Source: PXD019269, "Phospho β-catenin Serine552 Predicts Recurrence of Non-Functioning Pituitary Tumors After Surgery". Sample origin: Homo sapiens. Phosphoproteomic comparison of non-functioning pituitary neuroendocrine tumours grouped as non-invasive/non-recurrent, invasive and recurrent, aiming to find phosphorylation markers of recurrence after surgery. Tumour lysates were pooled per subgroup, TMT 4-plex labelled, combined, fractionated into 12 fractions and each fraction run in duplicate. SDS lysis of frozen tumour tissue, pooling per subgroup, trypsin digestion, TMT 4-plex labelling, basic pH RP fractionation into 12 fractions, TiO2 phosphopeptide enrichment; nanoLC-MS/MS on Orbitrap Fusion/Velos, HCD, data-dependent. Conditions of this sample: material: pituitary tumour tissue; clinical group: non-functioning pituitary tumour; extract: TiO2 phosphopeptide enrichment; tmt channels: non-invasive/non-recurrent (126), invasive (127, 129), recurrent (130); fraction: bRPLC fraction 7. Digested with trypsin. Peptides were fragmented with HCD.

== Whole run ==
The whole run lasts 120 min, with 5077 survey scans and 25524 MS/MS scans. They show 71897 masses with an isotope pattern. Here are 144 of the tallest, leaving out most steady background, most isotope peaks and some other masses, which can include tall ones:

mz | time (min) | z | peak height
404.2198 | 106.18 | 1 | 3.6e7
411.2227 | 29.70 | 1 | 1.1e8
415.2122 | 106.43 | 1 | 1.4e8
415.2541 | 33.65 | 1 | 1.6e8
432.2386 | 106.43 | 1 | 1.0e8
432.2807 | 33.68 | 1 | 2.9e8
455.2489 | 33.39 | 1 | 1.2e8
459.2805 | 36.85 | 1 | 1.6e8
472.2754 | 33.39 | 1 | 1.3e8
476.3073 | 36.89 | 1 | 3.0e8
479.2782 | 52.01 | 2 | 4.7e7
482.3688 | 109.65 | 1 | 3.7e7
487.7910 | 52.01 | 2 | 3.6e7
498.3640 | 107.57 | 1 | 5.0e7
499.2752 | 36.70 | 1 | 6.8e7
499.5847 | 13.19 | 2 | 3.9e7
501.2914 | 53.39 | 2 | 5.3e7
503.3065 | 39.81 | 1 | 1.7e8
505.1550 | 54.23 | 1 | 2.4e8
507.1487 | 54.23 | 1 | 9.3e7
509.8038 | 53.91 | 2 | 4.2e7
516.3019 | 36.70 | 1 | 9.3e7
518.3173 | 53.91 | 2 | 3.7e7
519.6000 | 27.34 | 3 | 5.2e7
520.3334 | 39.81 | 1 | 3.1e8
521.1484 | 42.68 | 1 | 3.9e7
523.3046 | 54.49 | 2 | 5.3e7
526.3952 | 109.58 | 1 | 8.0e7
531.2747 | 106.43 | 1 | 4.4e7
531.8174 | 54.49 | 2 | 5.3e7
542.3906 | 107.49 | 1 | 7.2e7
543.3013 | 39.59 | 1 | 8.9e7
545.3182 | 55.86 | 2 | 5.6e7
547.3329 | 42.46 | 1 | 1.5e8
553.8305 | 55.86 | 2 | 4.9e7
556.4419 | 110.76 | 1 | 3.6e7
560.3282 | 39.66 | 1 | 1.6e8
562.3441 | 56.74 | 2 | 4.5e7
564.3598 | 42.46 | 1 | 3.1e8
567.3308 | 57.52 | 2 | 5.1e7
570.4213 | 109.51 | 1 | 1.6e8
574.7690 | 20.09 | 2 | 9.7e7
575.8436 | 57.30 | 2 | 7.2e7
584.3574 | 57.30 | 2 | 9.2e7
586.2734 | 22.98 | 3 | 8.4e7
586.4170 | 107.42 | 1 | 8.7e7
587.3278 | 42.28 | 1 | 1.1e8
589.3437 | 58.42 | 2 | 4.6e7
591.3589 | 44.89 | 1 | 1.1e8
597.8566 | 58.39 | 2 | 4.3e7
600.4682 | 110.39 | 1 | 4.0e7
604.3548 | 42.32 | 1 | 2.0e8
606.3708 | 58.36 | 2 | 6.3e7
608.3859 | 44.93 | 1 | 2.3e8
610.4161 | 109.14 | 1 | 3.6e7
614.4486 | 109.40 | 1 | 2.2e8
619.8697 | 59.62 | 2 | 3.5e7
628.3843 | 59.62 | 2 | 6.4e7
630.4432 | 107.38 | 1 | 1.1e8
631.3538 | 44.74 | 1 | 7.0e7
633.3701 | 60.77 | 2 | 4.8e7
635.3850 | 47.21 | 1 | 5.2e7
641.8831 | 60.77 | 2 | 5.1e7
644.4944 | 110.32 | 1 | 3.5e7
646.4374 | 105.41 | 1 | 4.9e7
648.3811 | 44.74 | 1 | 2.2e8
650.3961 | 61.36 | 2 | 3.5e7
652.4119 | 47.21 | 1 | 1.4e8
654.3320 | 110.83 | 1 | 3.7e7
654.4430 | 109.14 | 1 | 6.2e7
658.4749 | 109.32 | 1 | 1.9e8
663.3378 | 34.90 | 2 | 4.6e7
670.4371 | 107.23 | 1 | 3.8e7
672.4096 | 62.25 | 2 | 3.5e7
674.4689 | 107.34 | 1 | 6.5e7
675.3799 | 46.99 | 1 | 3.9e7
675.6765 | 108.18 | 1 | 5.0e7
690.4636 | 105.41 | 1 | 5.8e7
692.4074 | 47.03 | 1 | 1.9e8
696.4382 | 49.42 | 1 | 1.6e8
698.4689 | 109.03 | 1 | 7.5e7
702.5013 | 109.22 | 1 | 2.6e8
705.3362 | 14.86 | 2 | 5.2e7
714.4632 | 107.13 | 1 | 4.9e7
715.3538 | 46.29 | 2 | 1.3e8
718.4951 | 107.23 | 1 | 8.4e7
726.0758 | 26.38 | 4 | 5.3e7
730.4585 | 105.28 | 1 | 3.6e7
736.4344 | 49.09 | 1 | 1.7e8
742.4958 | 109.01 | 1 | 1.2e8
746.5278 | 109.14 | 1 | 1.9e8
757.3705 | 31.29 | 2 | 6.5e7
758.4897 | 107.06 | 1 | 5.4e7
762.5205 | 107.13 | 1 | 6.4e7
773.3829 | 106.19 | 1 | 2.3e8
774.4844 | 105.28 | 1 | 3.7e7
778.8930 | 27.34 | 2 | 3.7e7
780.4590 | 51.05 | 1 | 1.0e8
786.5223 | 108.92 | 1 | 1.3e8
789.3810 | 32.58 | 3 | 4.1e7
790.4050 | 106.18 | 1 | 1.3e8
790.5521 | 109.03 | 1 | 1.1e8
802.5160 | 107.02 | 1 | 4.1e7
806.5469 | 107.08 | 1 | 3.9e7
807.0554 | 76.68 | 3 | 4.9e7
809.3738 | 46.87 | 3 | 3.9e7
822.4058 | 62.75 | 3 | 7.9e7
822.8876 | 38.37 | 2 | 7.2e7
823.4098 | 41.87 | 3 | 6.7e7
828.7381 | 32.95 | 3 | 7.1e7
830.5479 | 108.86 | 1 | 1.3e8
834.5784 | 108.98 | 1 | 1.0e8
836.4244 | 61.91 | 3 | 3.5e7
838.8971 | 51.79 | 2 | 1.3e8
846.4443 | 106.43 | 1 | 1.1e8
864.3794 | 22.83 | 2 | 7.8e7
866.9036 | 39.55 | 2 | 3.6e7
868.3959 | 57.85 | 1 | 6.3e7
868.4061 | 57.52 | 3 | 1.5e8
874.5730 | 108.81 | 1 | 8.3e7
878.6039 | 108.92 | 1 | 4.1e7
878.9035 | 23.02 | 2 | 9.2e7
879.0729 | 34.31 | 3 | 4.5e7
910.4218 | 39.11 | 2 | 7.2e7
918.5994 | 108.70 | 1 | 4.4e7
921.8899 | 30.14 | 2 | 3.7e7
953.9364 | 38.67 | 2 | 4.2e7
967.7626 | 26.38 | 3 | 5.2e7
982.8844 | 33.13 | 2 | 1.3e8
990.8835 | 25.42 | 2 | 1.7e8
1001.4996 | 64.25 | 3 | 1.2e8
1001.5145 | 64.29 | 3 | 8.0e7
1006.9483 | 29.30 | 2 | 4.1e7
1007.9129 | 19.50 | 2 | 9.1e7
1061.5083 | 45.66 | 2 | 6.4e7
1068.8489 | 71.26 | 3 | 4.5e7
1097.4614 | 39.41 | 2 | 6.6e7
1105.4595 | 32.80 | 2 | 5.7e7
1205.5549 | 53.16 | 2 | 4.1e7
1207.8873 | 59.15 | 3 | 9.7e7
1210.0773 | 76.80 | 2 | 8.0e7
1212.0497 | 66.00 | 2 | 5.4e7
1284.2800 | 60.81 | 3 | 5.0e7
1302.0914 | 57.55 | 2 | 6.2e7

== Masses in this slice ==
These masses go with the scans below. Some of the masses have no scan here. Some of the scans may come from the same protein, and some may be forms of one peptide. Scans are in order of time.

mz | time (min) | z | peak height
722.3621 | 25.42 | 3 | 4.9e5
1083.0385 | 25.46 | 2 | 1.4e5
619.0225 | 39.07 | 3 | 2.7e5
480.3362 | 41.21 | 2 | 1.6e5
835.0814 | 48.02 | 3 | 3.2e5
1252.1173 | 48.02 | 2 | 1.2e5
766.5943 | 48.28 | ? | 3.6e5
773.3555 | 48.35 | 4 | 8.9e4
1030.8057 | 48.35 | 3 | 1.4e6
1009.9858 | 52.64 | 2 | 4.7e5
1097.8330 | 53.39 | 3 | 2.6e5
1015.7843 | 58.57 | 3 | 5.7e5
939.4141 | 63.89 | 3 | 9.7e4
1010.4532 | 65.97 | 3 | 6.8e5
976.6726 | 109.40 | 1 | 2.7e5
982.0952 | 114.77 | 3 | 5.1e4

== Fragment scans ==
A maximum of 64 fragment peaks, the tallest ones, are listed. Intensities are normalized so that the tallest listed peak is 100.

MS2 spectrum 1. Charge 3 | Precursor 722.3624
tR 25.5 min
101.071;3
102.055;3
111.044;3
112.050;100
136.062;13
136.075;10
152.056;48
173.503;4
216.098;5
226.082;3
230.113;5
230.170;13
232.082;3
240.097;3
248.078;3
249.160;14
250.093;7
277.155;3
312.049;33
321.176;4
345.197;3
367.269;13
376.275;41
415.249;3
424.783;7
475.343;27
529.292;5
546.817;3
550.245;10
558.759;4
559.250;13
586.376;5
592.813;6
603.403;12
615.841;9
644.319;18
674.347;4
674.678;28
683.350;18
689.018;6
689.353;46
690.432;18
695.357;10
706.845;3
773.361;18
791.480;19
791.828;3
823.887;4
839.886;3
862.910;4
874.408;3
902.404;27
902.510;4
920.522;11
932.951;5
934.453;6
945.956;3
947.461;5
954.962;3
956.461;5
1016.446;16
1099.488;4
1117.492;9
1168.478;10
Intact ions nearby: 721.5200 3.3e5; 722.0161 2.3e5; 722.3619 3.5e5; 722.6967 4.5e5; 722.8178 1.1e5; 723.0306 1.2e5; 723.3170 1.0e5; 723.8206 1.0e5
Fragment ions: 376.275 (y1 +K(tmt)) | 475.343 (y2 +V) | 603.403 (y3 +Q) | 690.432 (y4 +S) | 791.480 (y5 +T) | 920.522 (y6 +E) | 415.249 (b2 +(tmt)-GQ) | 529.292 (b3 +N) | 644.319 (b4 +D) | 773.361 (b5 +E) | 902.404 (b6 +E) | 1016.446 (b7 +N) | 1117.492 (b8 +T) | 586.376 (y3-NH3) | 902.510 (y6-H2O) | 1099.488 (b8-H2O) | 874.408 (a6) | 101.071 (immonium Q) | 102.055 (immonium E) | 230.170 (intact tag)
Proposed peptides:
- (tmt)-GQNDEENTQETSQVK(tmt): 0.99
Protein: ADP-ribose glycohydrolase MACROD2 (MACROD2, A1Z1Q3)

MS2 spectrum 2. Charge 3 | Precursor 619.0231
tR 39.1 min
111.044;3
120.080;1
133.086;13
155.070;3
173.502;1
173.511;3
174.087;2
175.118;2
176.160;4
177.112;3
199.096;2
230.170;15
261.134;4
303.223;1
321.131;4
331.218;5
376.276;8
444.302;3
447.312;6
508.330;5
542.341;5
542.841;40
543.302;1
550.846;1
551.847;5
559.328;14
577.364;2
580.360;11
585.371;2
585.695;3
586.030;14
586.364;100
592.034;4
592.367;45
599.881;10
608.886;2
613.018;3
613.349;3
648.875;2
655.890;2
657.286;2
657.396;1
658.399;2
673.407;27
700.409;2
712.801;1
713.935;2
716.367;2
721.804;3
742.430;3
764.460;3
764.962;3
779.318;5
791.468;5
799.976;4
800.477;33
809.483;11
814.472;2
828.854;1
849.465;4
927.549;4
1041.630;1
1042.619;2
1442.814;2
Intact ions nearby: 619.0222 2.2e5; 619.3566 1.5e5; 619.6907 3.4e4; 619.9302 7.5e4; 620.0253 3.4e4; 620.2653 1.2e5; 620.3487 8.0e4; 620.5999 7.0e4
Fragment ions: 376.276 (y1 +K(tmt)) | 447.312 (y2 +A) | 673.407 (y4 +PE) | 648.875 (y7++ +VK(tmt)S(ph)) | 331.218 (b1 +(tmt)-T) | 444.302 (b2 +L) | 559.328 (b3 +D) | 658.399 (b4 +V) | 508.330 (b5++ +K(tmt)) | 742.430 (y5-H3PO4) | 599.881 (y7-H3PO4++) | 657.396 (y8-H3PO4++) | 713.935 (y9-H3PO4++) | 542.841 (b6-H3PO4++) | 655.890 (b8-H3PO4++) | 303.223 (a1) | 586.364 (precursor-H3PO4+++) | 613.018 (precursor-H2O+++) | 613.349 (precursor-NH3+++) | 230.170 (intact tag)
Proposed peptides:
- (tmt)-TLDVK(tmt)S(ph)PEAK(tmt): 0.99
Protein: Neurofilament heavy polypeptide (NEFH, P12036)

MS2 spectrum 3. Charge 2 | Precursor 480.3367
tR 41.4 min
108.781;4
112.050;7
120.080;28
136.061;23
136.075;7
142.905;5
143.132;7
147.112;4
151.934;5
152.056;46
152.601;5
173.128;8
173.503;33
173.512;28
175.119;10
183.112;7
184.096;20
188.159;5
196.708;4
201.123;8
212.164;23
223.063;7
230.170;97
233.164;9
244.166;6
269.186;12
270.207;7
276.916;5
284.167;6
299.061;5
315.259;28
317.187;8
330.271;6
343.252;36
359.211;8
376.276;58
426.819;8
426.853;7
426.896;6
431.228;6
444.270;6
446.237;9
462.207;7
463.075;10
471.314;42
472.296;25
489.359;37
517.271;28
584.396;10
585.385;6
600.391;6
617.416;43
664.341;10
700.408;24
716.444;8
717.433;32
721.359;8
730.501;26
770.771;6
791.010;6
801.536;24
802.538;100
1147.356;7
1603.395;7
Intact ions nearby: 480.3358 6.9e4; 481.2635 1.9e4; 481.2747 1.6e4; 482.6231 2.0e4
Fragment ions: -
Proposed peptides: not identified

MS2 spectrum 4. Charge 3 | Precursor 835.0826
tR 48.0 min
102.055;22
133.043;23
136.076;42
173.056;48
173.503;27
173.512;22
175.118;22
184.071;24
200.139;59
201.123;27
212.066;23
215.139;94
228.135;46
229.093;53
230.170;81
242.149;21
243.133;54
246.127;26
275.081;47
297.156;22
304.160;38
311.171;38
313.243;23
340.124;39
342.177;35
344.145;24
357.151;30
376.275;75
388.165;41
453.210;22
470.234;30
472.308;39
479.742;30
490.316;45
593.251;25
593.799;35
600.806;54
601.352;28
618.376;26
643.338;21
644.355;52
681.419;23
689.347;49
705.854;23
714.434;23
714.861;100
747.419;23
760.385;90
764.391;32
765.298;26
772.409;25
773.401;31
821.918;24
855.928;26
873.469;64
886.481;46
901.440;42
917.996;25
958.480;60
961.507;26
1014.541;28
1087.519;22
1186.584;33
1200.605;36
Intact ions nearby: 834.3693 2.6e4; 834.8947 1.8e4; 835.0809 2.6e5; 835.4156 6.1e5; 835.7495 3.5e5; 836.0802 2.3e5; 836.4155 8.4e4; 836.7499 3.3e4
Fragment ions: 243.133 (b2 +LE) | 714.434 (b5 +GGK(tmt)) | 886.481 (b7 +GD) | 1014.541 (b8 +Q) | 1200.605 (b10 +AD) | 600.806 (b10++) | 714.861 (b12++ +LD) | 764.391 (b13++ +V) | 901.440 (b15++ +NC(cam)) | 102.055 (y1-H2O) | 705.854 (b12-H2O++) | 215.139 (a2) | 342.177 (int. NNL) | 344.145 (int. DLD) | 357.151 (int. QNN) | 388.165 (int. NC(cam)L) | 470.234 (int. LQNN) | 472.308 (int. GGK(tmt)) | 601.352 (int. EGGK(tmt)) | 133.043 (immonium C(cam)) | 230.170 (intact tag)
Proposed peptides:
- LEGGK(tmt)GDQADLDVNC(cam)LQNNLT: 0.85
Protein: Chondroitin sulfate proteoglycan 5 (CSPG5, O95196)

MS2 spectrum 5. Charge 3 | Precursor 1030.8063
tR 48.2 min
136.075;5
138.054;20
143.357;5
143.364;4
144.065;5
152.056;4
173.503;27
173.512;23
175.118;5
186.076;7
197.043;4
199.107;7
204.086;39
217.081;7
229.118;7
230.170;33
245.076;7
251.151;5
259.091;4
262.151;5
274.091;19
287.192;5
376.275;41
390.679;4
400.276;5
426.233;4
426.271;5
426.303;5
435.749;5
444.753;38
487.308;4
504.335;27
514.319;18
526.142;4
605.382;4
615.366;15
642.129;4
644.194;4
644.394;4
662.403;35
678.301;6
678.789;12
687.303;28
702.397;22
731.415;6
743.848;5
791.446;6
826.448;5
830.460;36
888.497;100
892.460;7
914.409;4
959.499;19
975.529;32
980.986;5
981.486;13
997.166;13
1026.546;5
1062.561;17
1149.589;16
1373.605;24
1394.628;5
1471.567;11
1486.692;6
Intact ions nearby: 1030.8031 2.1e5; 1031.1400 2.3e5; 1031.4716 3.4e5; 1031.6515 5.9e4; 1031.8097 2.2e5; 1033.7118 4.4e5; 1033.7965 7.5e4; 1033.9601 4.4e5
Fragment ions: 376.275 (y1 +K(tmt)) | 504.335 (y2 +Q) | 605.382 (y3 +T) | 662.403 (y4 +G) | 791.446 (y5 +E) | 888.497 (y6 +P) | 444.753 (y6++) | 975.529 (y7 +S) | 1062.561 (y8 +S) | 1149.589 (y9 +S) | 287.192 (b1 +(tmt)-G) | 400.276 (b2 +L) | 514.319 (b3 +N) | 615.366 (b4 +T) | 702.397 (b5 +S) | 830.460 (b6 +Q) | 959.499 (b7 +E) | 1471.567 (b11) | 487.308 (y2-NH3) | 644.394 (y4-H2O) | 435.749 (y6-H2O++) | 1373.605 (b11-H3PO4) | 1486.692 (b12-H3PO4) | 217.081 (int. ES) | 229.118 (int. DI) | 245.076 (int. DE) | 230.170 (intact tag)
Proposed peptides:
- (tmt)-GLNTSQES(ph)DDDILDESSSPEGTQK(tmt): 0.99
Protein: Rho guanine nucleotide exchange factor 16 (ARHGEF16, Q5VV41)

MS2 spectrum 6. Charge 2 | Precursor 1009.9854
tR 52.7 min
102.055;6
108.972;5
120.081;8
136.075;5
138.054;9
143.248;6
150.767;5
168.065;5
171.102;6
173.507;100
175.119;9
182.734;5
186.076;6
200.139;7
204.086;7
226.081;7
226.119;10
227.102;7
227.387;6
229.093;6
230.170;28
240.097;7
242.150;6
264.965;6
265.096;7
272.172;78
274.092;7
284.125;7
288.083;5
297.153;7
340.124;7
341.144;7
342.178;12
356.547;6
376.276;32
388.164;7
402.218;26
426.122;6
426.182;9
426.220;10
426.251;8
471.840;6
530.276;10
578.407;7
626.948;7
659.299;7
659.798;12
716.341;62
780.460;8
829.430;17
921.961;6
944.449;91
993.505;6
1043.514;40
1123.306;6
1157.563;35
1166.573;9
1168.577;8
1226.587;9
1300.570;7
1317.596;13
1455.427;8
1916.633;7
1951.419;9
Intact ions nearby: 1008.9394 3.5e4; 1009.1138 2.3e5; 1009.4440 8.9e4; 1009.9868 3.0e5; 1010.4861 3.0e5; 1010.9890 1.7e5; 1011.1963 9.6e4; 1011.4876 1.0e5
Against scan 4, the neutral mass is about 484.27 Da lighter. Moved by the same mass: that scan's b7 to 402.218 (b2 here), b8 to 530.276 (b3 here), b10 to 716.341 (b5 here).
Fragment ions: 402.218 (b2 +(tmt)-GD) | 530.276 (b3 +Q) | 716.341 (b5 +AD) | 829.430 (b6 +L) | 944.449 (b7 +D) | 1043.514 (b8 +V) | 1157.563 (b9 +N) | 1317.596 (b10 +C(cam)) | 102.055 (y1-H2O) | 1300.570 (b10-NH3) | 342.178 (int. NNL) | 388.164 (int. NC(cam)L) | 230.170 (intact tag)
Proposed peptides:
- (tmt)-GDQADLDVNC(cam)LQNNLT: 0.99
Protein: Chondroitin sulfate proteoglycan 5 (CSPG5, O95196)

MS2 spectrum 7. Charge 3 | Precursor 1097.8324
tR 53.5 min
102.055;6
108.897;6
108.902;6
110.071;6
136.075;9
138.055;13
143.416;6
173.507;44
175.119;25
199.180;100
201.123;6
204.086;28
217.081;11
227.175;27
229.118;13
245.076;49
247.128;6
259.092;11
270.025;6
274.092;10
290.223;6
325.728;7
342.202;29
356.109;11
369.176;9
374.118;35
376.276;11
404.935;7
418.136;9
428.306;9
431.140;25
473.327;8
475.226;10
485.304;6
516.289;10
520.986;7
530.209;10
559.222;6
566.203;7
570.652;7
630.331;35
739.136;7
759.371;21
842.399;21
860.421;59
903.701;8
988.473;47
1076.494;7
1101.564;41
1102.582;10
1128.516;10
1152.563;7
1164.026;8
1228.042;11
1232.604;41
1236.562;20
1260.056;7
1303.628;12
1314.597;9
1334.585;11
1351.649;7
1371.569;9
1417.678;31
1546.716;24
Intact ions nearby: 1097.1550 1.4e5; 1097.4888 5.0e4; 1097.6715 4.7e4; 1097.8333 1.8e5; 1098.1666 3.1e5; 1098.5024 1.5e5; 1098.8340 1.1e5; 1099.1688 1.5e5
Fragment ions: 175.119 (y1 +R) | 516.289 (y4 +NNL) | 630.331 (y5 +N) | 759.371 (y6 +E) | 860.421 (y7 +T) | 988.473 (y8 +Q) | 1101.564 (y9 +L) | 1232.604 (y10 +M) | 1303.628 (y11 +A) | 1417.678 (y12 +N) | 1546.716 (y13 +E) | 842.399 (y14++ +H) | 227.175 (b2 +II) | 342.202 (b3 +D) | 1314.597 (b12) | 1260.056 (y21-NH3++) | 199.180 (a2) | 1076.494 (precursor-CH4SO+++) | 201.123 (int. SI) | 217.081 (int. ES) | 229.118 (int. ID) | 245.076 (int. DE) | 259.092 (int. EE) | 356.109 (int. DEE-H2O) | 374.118 (int. DEE) | 431.140 (int. DEEG) | 102.055 (immonium E) | 110.071 (immonium H)
Proposed peptides:
- IIDEEGVESINDM(ox)FHENAMLQTENNNLR: 0.99
Protein: Kinesin-like protein KIF21A (KIF21A, Q7Z4S6)

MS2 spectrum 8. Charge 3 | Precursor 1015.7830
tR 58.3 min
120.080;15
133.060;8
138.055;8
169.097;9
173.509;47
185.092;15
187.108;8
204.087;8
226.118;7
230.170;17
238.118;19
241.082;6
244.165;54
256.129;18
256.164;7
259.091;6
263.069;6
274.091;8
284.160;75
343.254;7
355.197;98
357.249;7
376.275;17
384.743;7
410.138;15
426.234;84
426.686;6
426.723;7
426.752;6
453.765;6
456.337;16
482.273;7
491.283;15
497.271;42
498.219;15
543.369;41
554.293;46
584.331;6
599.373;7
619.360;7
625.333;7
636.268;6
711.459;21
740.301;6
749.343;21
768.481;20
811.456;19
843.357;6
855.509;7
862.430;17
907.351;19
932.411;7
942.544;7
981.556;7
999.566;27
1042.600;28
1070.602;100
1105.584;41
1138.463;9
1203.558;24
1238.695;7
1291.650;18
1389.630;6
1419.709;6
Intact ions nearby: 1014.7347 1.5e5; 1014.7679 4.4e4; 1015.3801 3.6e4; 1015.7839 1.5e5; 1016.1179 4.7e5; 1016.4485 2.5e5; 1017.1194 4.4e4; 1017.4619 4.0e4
Fragment ions: 133.060 (y1 +N) | 1138.463 (y10) | 343.254 (b1 +(tmt)-L) | 456.337 (b2 +L) | 543.369 (b3 +S) | 711.459 (b5 +PA) | 768.481 (b6 +G) | 855.509 (b7 +S) | 942.544 (b8 +S) | 999.566 (b9 +G) | 1070.602 (b10 +A) | 1238.695 (b12 +PA) | 981.556 (b9-H2O) | 226.118 (int. PAG) | 238.118 (int. SPA-H2O) | 256.129 (int. SPA) | 410.138 (int. FM(ox)D) | 498.219 (int. PPSSE) | 120.080 (immonium F) | 230.170 (intact tag)
Proposed peptides:
- (tmt)-LLSPAGSSGAPAS(ph)PAC(cam)SSPPSSEFM(ox)DVN: 0.55
- (tmt)-LLSPAGSSGAPASPAC(cam)SS(ph)PPSSEFM(ox)DVN: 0.25
The site of the modification is ambiguous.
Protein: Ubiquitin carboxyl-terminal hydrolase 11 (USP11, P51784), if the peptide is right

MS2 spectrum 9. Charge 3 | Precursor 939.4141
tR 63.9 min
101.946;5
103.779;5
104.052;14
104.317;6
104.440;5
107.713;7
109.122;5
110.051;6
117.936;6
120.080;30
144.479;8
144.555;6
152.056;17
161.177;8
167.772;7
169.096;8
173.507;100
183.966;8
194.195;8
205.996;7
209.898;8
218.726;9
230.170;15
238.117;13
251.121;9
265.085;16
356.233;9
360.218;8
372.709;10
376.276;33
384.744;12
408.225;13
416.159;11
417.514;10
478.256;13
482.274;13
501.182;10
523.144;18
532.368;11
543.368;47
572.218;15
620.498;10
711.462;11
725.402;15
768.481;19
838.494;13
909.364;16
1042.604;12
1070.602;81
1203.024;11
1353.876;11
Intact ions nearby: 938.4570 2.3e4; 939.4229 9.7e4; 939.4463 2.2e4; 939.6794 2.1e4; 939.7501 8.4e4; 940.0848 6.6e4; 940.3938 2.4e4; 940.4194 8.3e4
Fragment ions: 265.085 (y2 +MD) | 909.364 (y8) | 543.368 (b3 +(tmt)-LLS) | 711.462 (b5 +PA) | 768.481 (b6 +G) | 1070.602 (b10) | 1042.604 (a10) | 416.159 (int. PAC(cam)S) | 104.052 (immonium M) | 120.080 (immonium F) | 230.170 (intact tag)
Proposed peptides:
- (tmt)-LLSPAGSSGAPAS(ph)PAC(cam)SSPPSSEFMD: 0.35
- (tmt)-LLSPAGSSGAPASPAC(cam)SS(ph)PPSSEFMD: 0.20
The site of the modification is ambiguous.
Protein: Ubiquitin carboxyl-terminal hydrolase 11 (USP11, P51784), if the peptide is right

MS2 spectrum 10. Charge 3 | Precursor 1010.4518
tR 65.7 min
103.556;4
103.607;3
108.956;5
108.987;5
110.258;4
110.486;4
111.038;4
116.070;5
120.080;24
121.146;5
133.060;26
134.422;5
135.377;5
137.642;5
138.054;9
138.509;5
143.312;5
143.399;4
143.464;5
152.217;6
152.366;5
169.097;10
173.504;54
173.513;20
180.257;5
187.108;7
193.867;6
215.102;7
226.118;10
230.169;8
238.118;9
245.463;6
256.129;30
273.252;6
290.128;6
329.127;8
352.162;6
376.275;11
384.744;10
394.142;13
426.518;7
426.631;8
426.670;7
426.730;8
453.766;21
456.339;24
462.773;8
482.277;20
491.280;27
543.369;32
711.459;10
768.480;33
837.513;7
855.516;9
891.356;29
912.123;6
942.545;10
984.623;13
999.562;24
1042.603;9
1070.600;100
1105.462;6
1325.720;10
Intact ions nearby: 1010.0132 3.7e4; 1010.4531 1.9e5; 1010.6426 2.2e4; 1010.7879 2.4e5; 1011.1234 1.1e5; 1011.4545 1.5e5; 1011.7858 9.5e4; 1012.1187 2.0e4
Fragment ions: 133.060 (y1 +N) | 456.339 (b2 +(tmt)-LL) | 543.369 (b3 +S) | 711.459 (b5 +PA) | 768.480 (b6 +G) | 855.516 (b7 +S) | 942.545 (b8 +S) | 999.562 (b9 +G) | 1070.600 (b10 +A) | 1325.720 (b13 +PAS) | 215.102 (y2-NH3) | 1105.462 (y10-NH3) | 1042.603 (a10) | 169.097 (int. PA) | 226.118 (int. PAG) | 238.118 (int. SPA-H2O) | 256.129 (int. SPA) | 329.127 (int. PAC(cam)) | 394.142 (int. FMD) | 120.080 (immonium F) | 230.169 (intact tag)
Proposed peptides:
- (tmt)-LLSPAGSSGAPASPAC(cam)SS(ph)PPSSEFMDVN: 0.55
- (tmt)-LLSPAGSSGAPASPAC(cam)S(ph)SPPSSEFMDVN: 0.15
- (tmt)-LLSPAGSSGAPASPAC(cam)SSPPS(ph)SEFMDVN: 0.05
- (tmt)-LLSPAGSSGAPASPAC(cam)SSPPSS(ph)EFMDVN: 0.05
The site of the modification is ambiguous.
Protein: Ubiquitin carboxyl-terminal hydrolase 11 (USP11, P51784)

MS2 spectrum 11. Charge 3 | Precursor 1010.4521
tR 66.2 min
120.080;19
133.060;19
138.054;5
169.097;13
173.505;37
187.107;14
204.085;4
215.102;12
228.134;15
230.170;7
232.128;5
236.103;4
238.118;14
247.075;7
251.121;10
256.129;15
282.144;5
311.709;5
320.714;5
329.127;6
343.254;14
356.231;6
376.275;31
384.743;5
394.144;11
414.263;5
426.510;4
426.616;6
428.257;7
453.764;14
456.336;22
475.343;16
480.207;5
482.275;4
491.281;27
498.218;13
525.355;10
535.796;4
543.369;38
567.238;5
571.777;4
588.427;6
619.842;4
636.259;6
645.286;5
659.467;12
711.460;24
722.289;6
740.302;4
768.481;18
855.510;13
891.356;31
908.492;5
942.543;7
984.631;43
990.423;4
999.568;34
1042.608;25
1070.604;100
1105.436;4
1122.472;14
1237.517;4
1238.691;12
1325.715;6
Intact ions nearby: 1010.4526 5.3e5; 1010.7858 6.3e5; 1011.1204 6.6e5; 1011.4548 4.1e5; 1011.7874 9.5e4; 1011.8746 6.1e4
Fragment ions: 133.060 (y1 +N) | 232.128 (y2 +V) | 1122.472 (y10) | 343.254 (b1 +(tmt)-L) | 456.336 (b2 +L) | 543.369 (b3 +S) | 711.460 (b5 +PA) | 768.481 (b6 +G) | 855.510 (b7 +S) | 942.543 (b8 +S) | 999.568 (b9 +G) | 1070.604 (b10 +A) | 1238.691 (b12 +PA) | 1325.715 (b13 +S) | 215.102 (y2-NH3) | 1105.436 (y10-NH3) | 525.355 (b3-H2O) | 1042.608 (a10) | 169.097 (int. PA) | 238.118 (int. SPA-H2O) | 247.075 (int. MD) | 256.129 (int. SPA) | 282.144 (int. PPS) | 329.127 (int. PAC(cam)) | 394.144 (int. FMD) | 498.218 (int. PPSSE) | 645.286 (int. PPSSEF) | 120.080 (immonium F) | 230.170 (intact tag)
Proposed peptides:
- (tmt)-LLSPAGSSGAPASPAC(cam)SS(ph)PPSSEFMDVN: 0.70
- (tmt)-LLSPAGSSGAPASPAC(cam)S(ph)SPPSSEFMDVN: 0.20
- (tmt)-LLSPAGSSGAPAS(ph)PAC(cam)SSPPSSEFMDVN: 0.10
The site of the modification is ambiguous.
Protein: Ubiquitin carboxyl-terminal hydrolase 11 (USP11, P51784)

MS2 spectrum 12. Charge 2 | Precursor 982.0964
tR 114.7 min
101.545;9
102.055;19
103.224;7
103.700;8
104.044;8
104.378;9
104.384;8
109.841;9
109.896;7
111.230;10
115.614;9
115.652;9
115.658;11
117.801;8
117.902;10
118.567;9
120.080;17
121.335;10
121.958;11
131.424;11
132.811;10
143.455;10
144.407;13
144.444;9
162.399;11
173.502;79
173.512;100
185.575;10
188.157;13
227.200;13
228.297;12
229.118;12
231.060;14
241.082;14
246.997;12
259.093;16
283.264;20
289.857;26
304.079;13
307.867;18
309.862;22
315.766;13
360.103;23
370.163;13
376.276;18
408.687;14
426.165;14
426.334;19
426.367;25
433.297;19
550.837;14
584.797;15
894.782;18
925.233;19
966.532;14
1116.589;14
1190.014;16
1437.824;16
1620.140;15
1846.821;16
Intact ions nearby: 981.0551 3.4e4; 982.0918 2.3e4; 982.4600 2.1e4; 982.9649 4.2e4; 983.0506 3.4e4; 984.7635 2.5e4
Fragment ions: -
Proposed peptides: unknown

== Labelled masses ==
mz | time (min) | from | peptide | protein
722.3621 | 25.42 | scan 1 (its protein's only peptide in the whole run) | (tmt)-GQNDEENTQETSQVK(tmt) | MACROD2 (rests on one peptide)
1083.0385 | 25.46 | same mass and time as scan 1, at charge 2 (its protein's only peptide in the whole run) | (tmt)-GQNDEENTQETSQVK(tmt) | MACROD2 (rests on one peptide)
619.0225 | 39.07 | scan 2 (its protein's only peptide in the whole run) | (tmt)-TLDVK(tmt)S(ph)PEAK(tmt) | NEFH (rests on one peptide)
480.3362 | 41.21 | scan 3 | unknown | -
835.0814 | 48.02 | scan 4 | LEGGK(tmt)GDQADLDVNC(cam)LQNNLT | CSPG5
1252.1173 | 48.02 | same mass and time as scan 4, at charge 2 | LEGGK(tmt)GDQADLDVNC(cam)LQNNLT | CSPG5
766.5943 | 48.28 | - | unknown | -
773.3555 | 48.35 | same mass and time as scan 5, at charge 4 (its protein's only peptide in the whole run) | (tmt)-GLNTSQES(ph)DDDILDESSSPEGTQK(tmt) | ARHGEF16 (rests on one peptide)
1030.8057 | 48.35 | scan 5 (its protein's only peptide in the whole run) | (tmt)-GLNTSQES(ph)DDDILDESSSPEGTQK(tmt) | ARHGEF16 (rests on one peptide)
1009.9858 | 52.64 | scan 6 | (tmt)-GDQADLDVNC(cam)LQNNLT | CSPG5
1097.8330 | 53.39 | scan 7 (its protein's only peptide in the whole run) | IIDEEGVESINDM(ox)FHENAMLQTENNNLR | KIF21A (rests on one peptide)
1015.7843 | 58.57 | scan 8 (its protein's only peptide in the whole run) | (tmt)-LLSPAGSSGAPAS(ph)PAC(cam)SSPPSSEFM(ox)DVN (uncertain) | USP11, if the peptide is right (rests on one peptide)
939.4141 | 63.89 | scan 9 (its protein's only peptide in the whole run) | (tmt)-LLSPAGSSGAPAS(ph)PAC(cam)SSPPSSEFMD (only a guess) | USP11, if the peptide is right (rests on one peptide)
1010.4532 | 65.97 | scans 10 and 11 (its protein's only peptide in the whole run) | (tmt)-LLSPAGSSGAPASPAC(cam)SS(ph)PPSSEFMDVN (site uncertain) | USP11 (rests on one peptide)
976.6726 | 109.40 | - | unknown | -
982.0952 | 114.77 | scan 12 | unknown | -

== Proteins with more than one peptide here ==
- Scans 4 and 6: 2 peptides of Chondroitin sulfate proteoglycan 5 (CSPG5, O95196). These scans cover residues 546-566 of its 566 residues.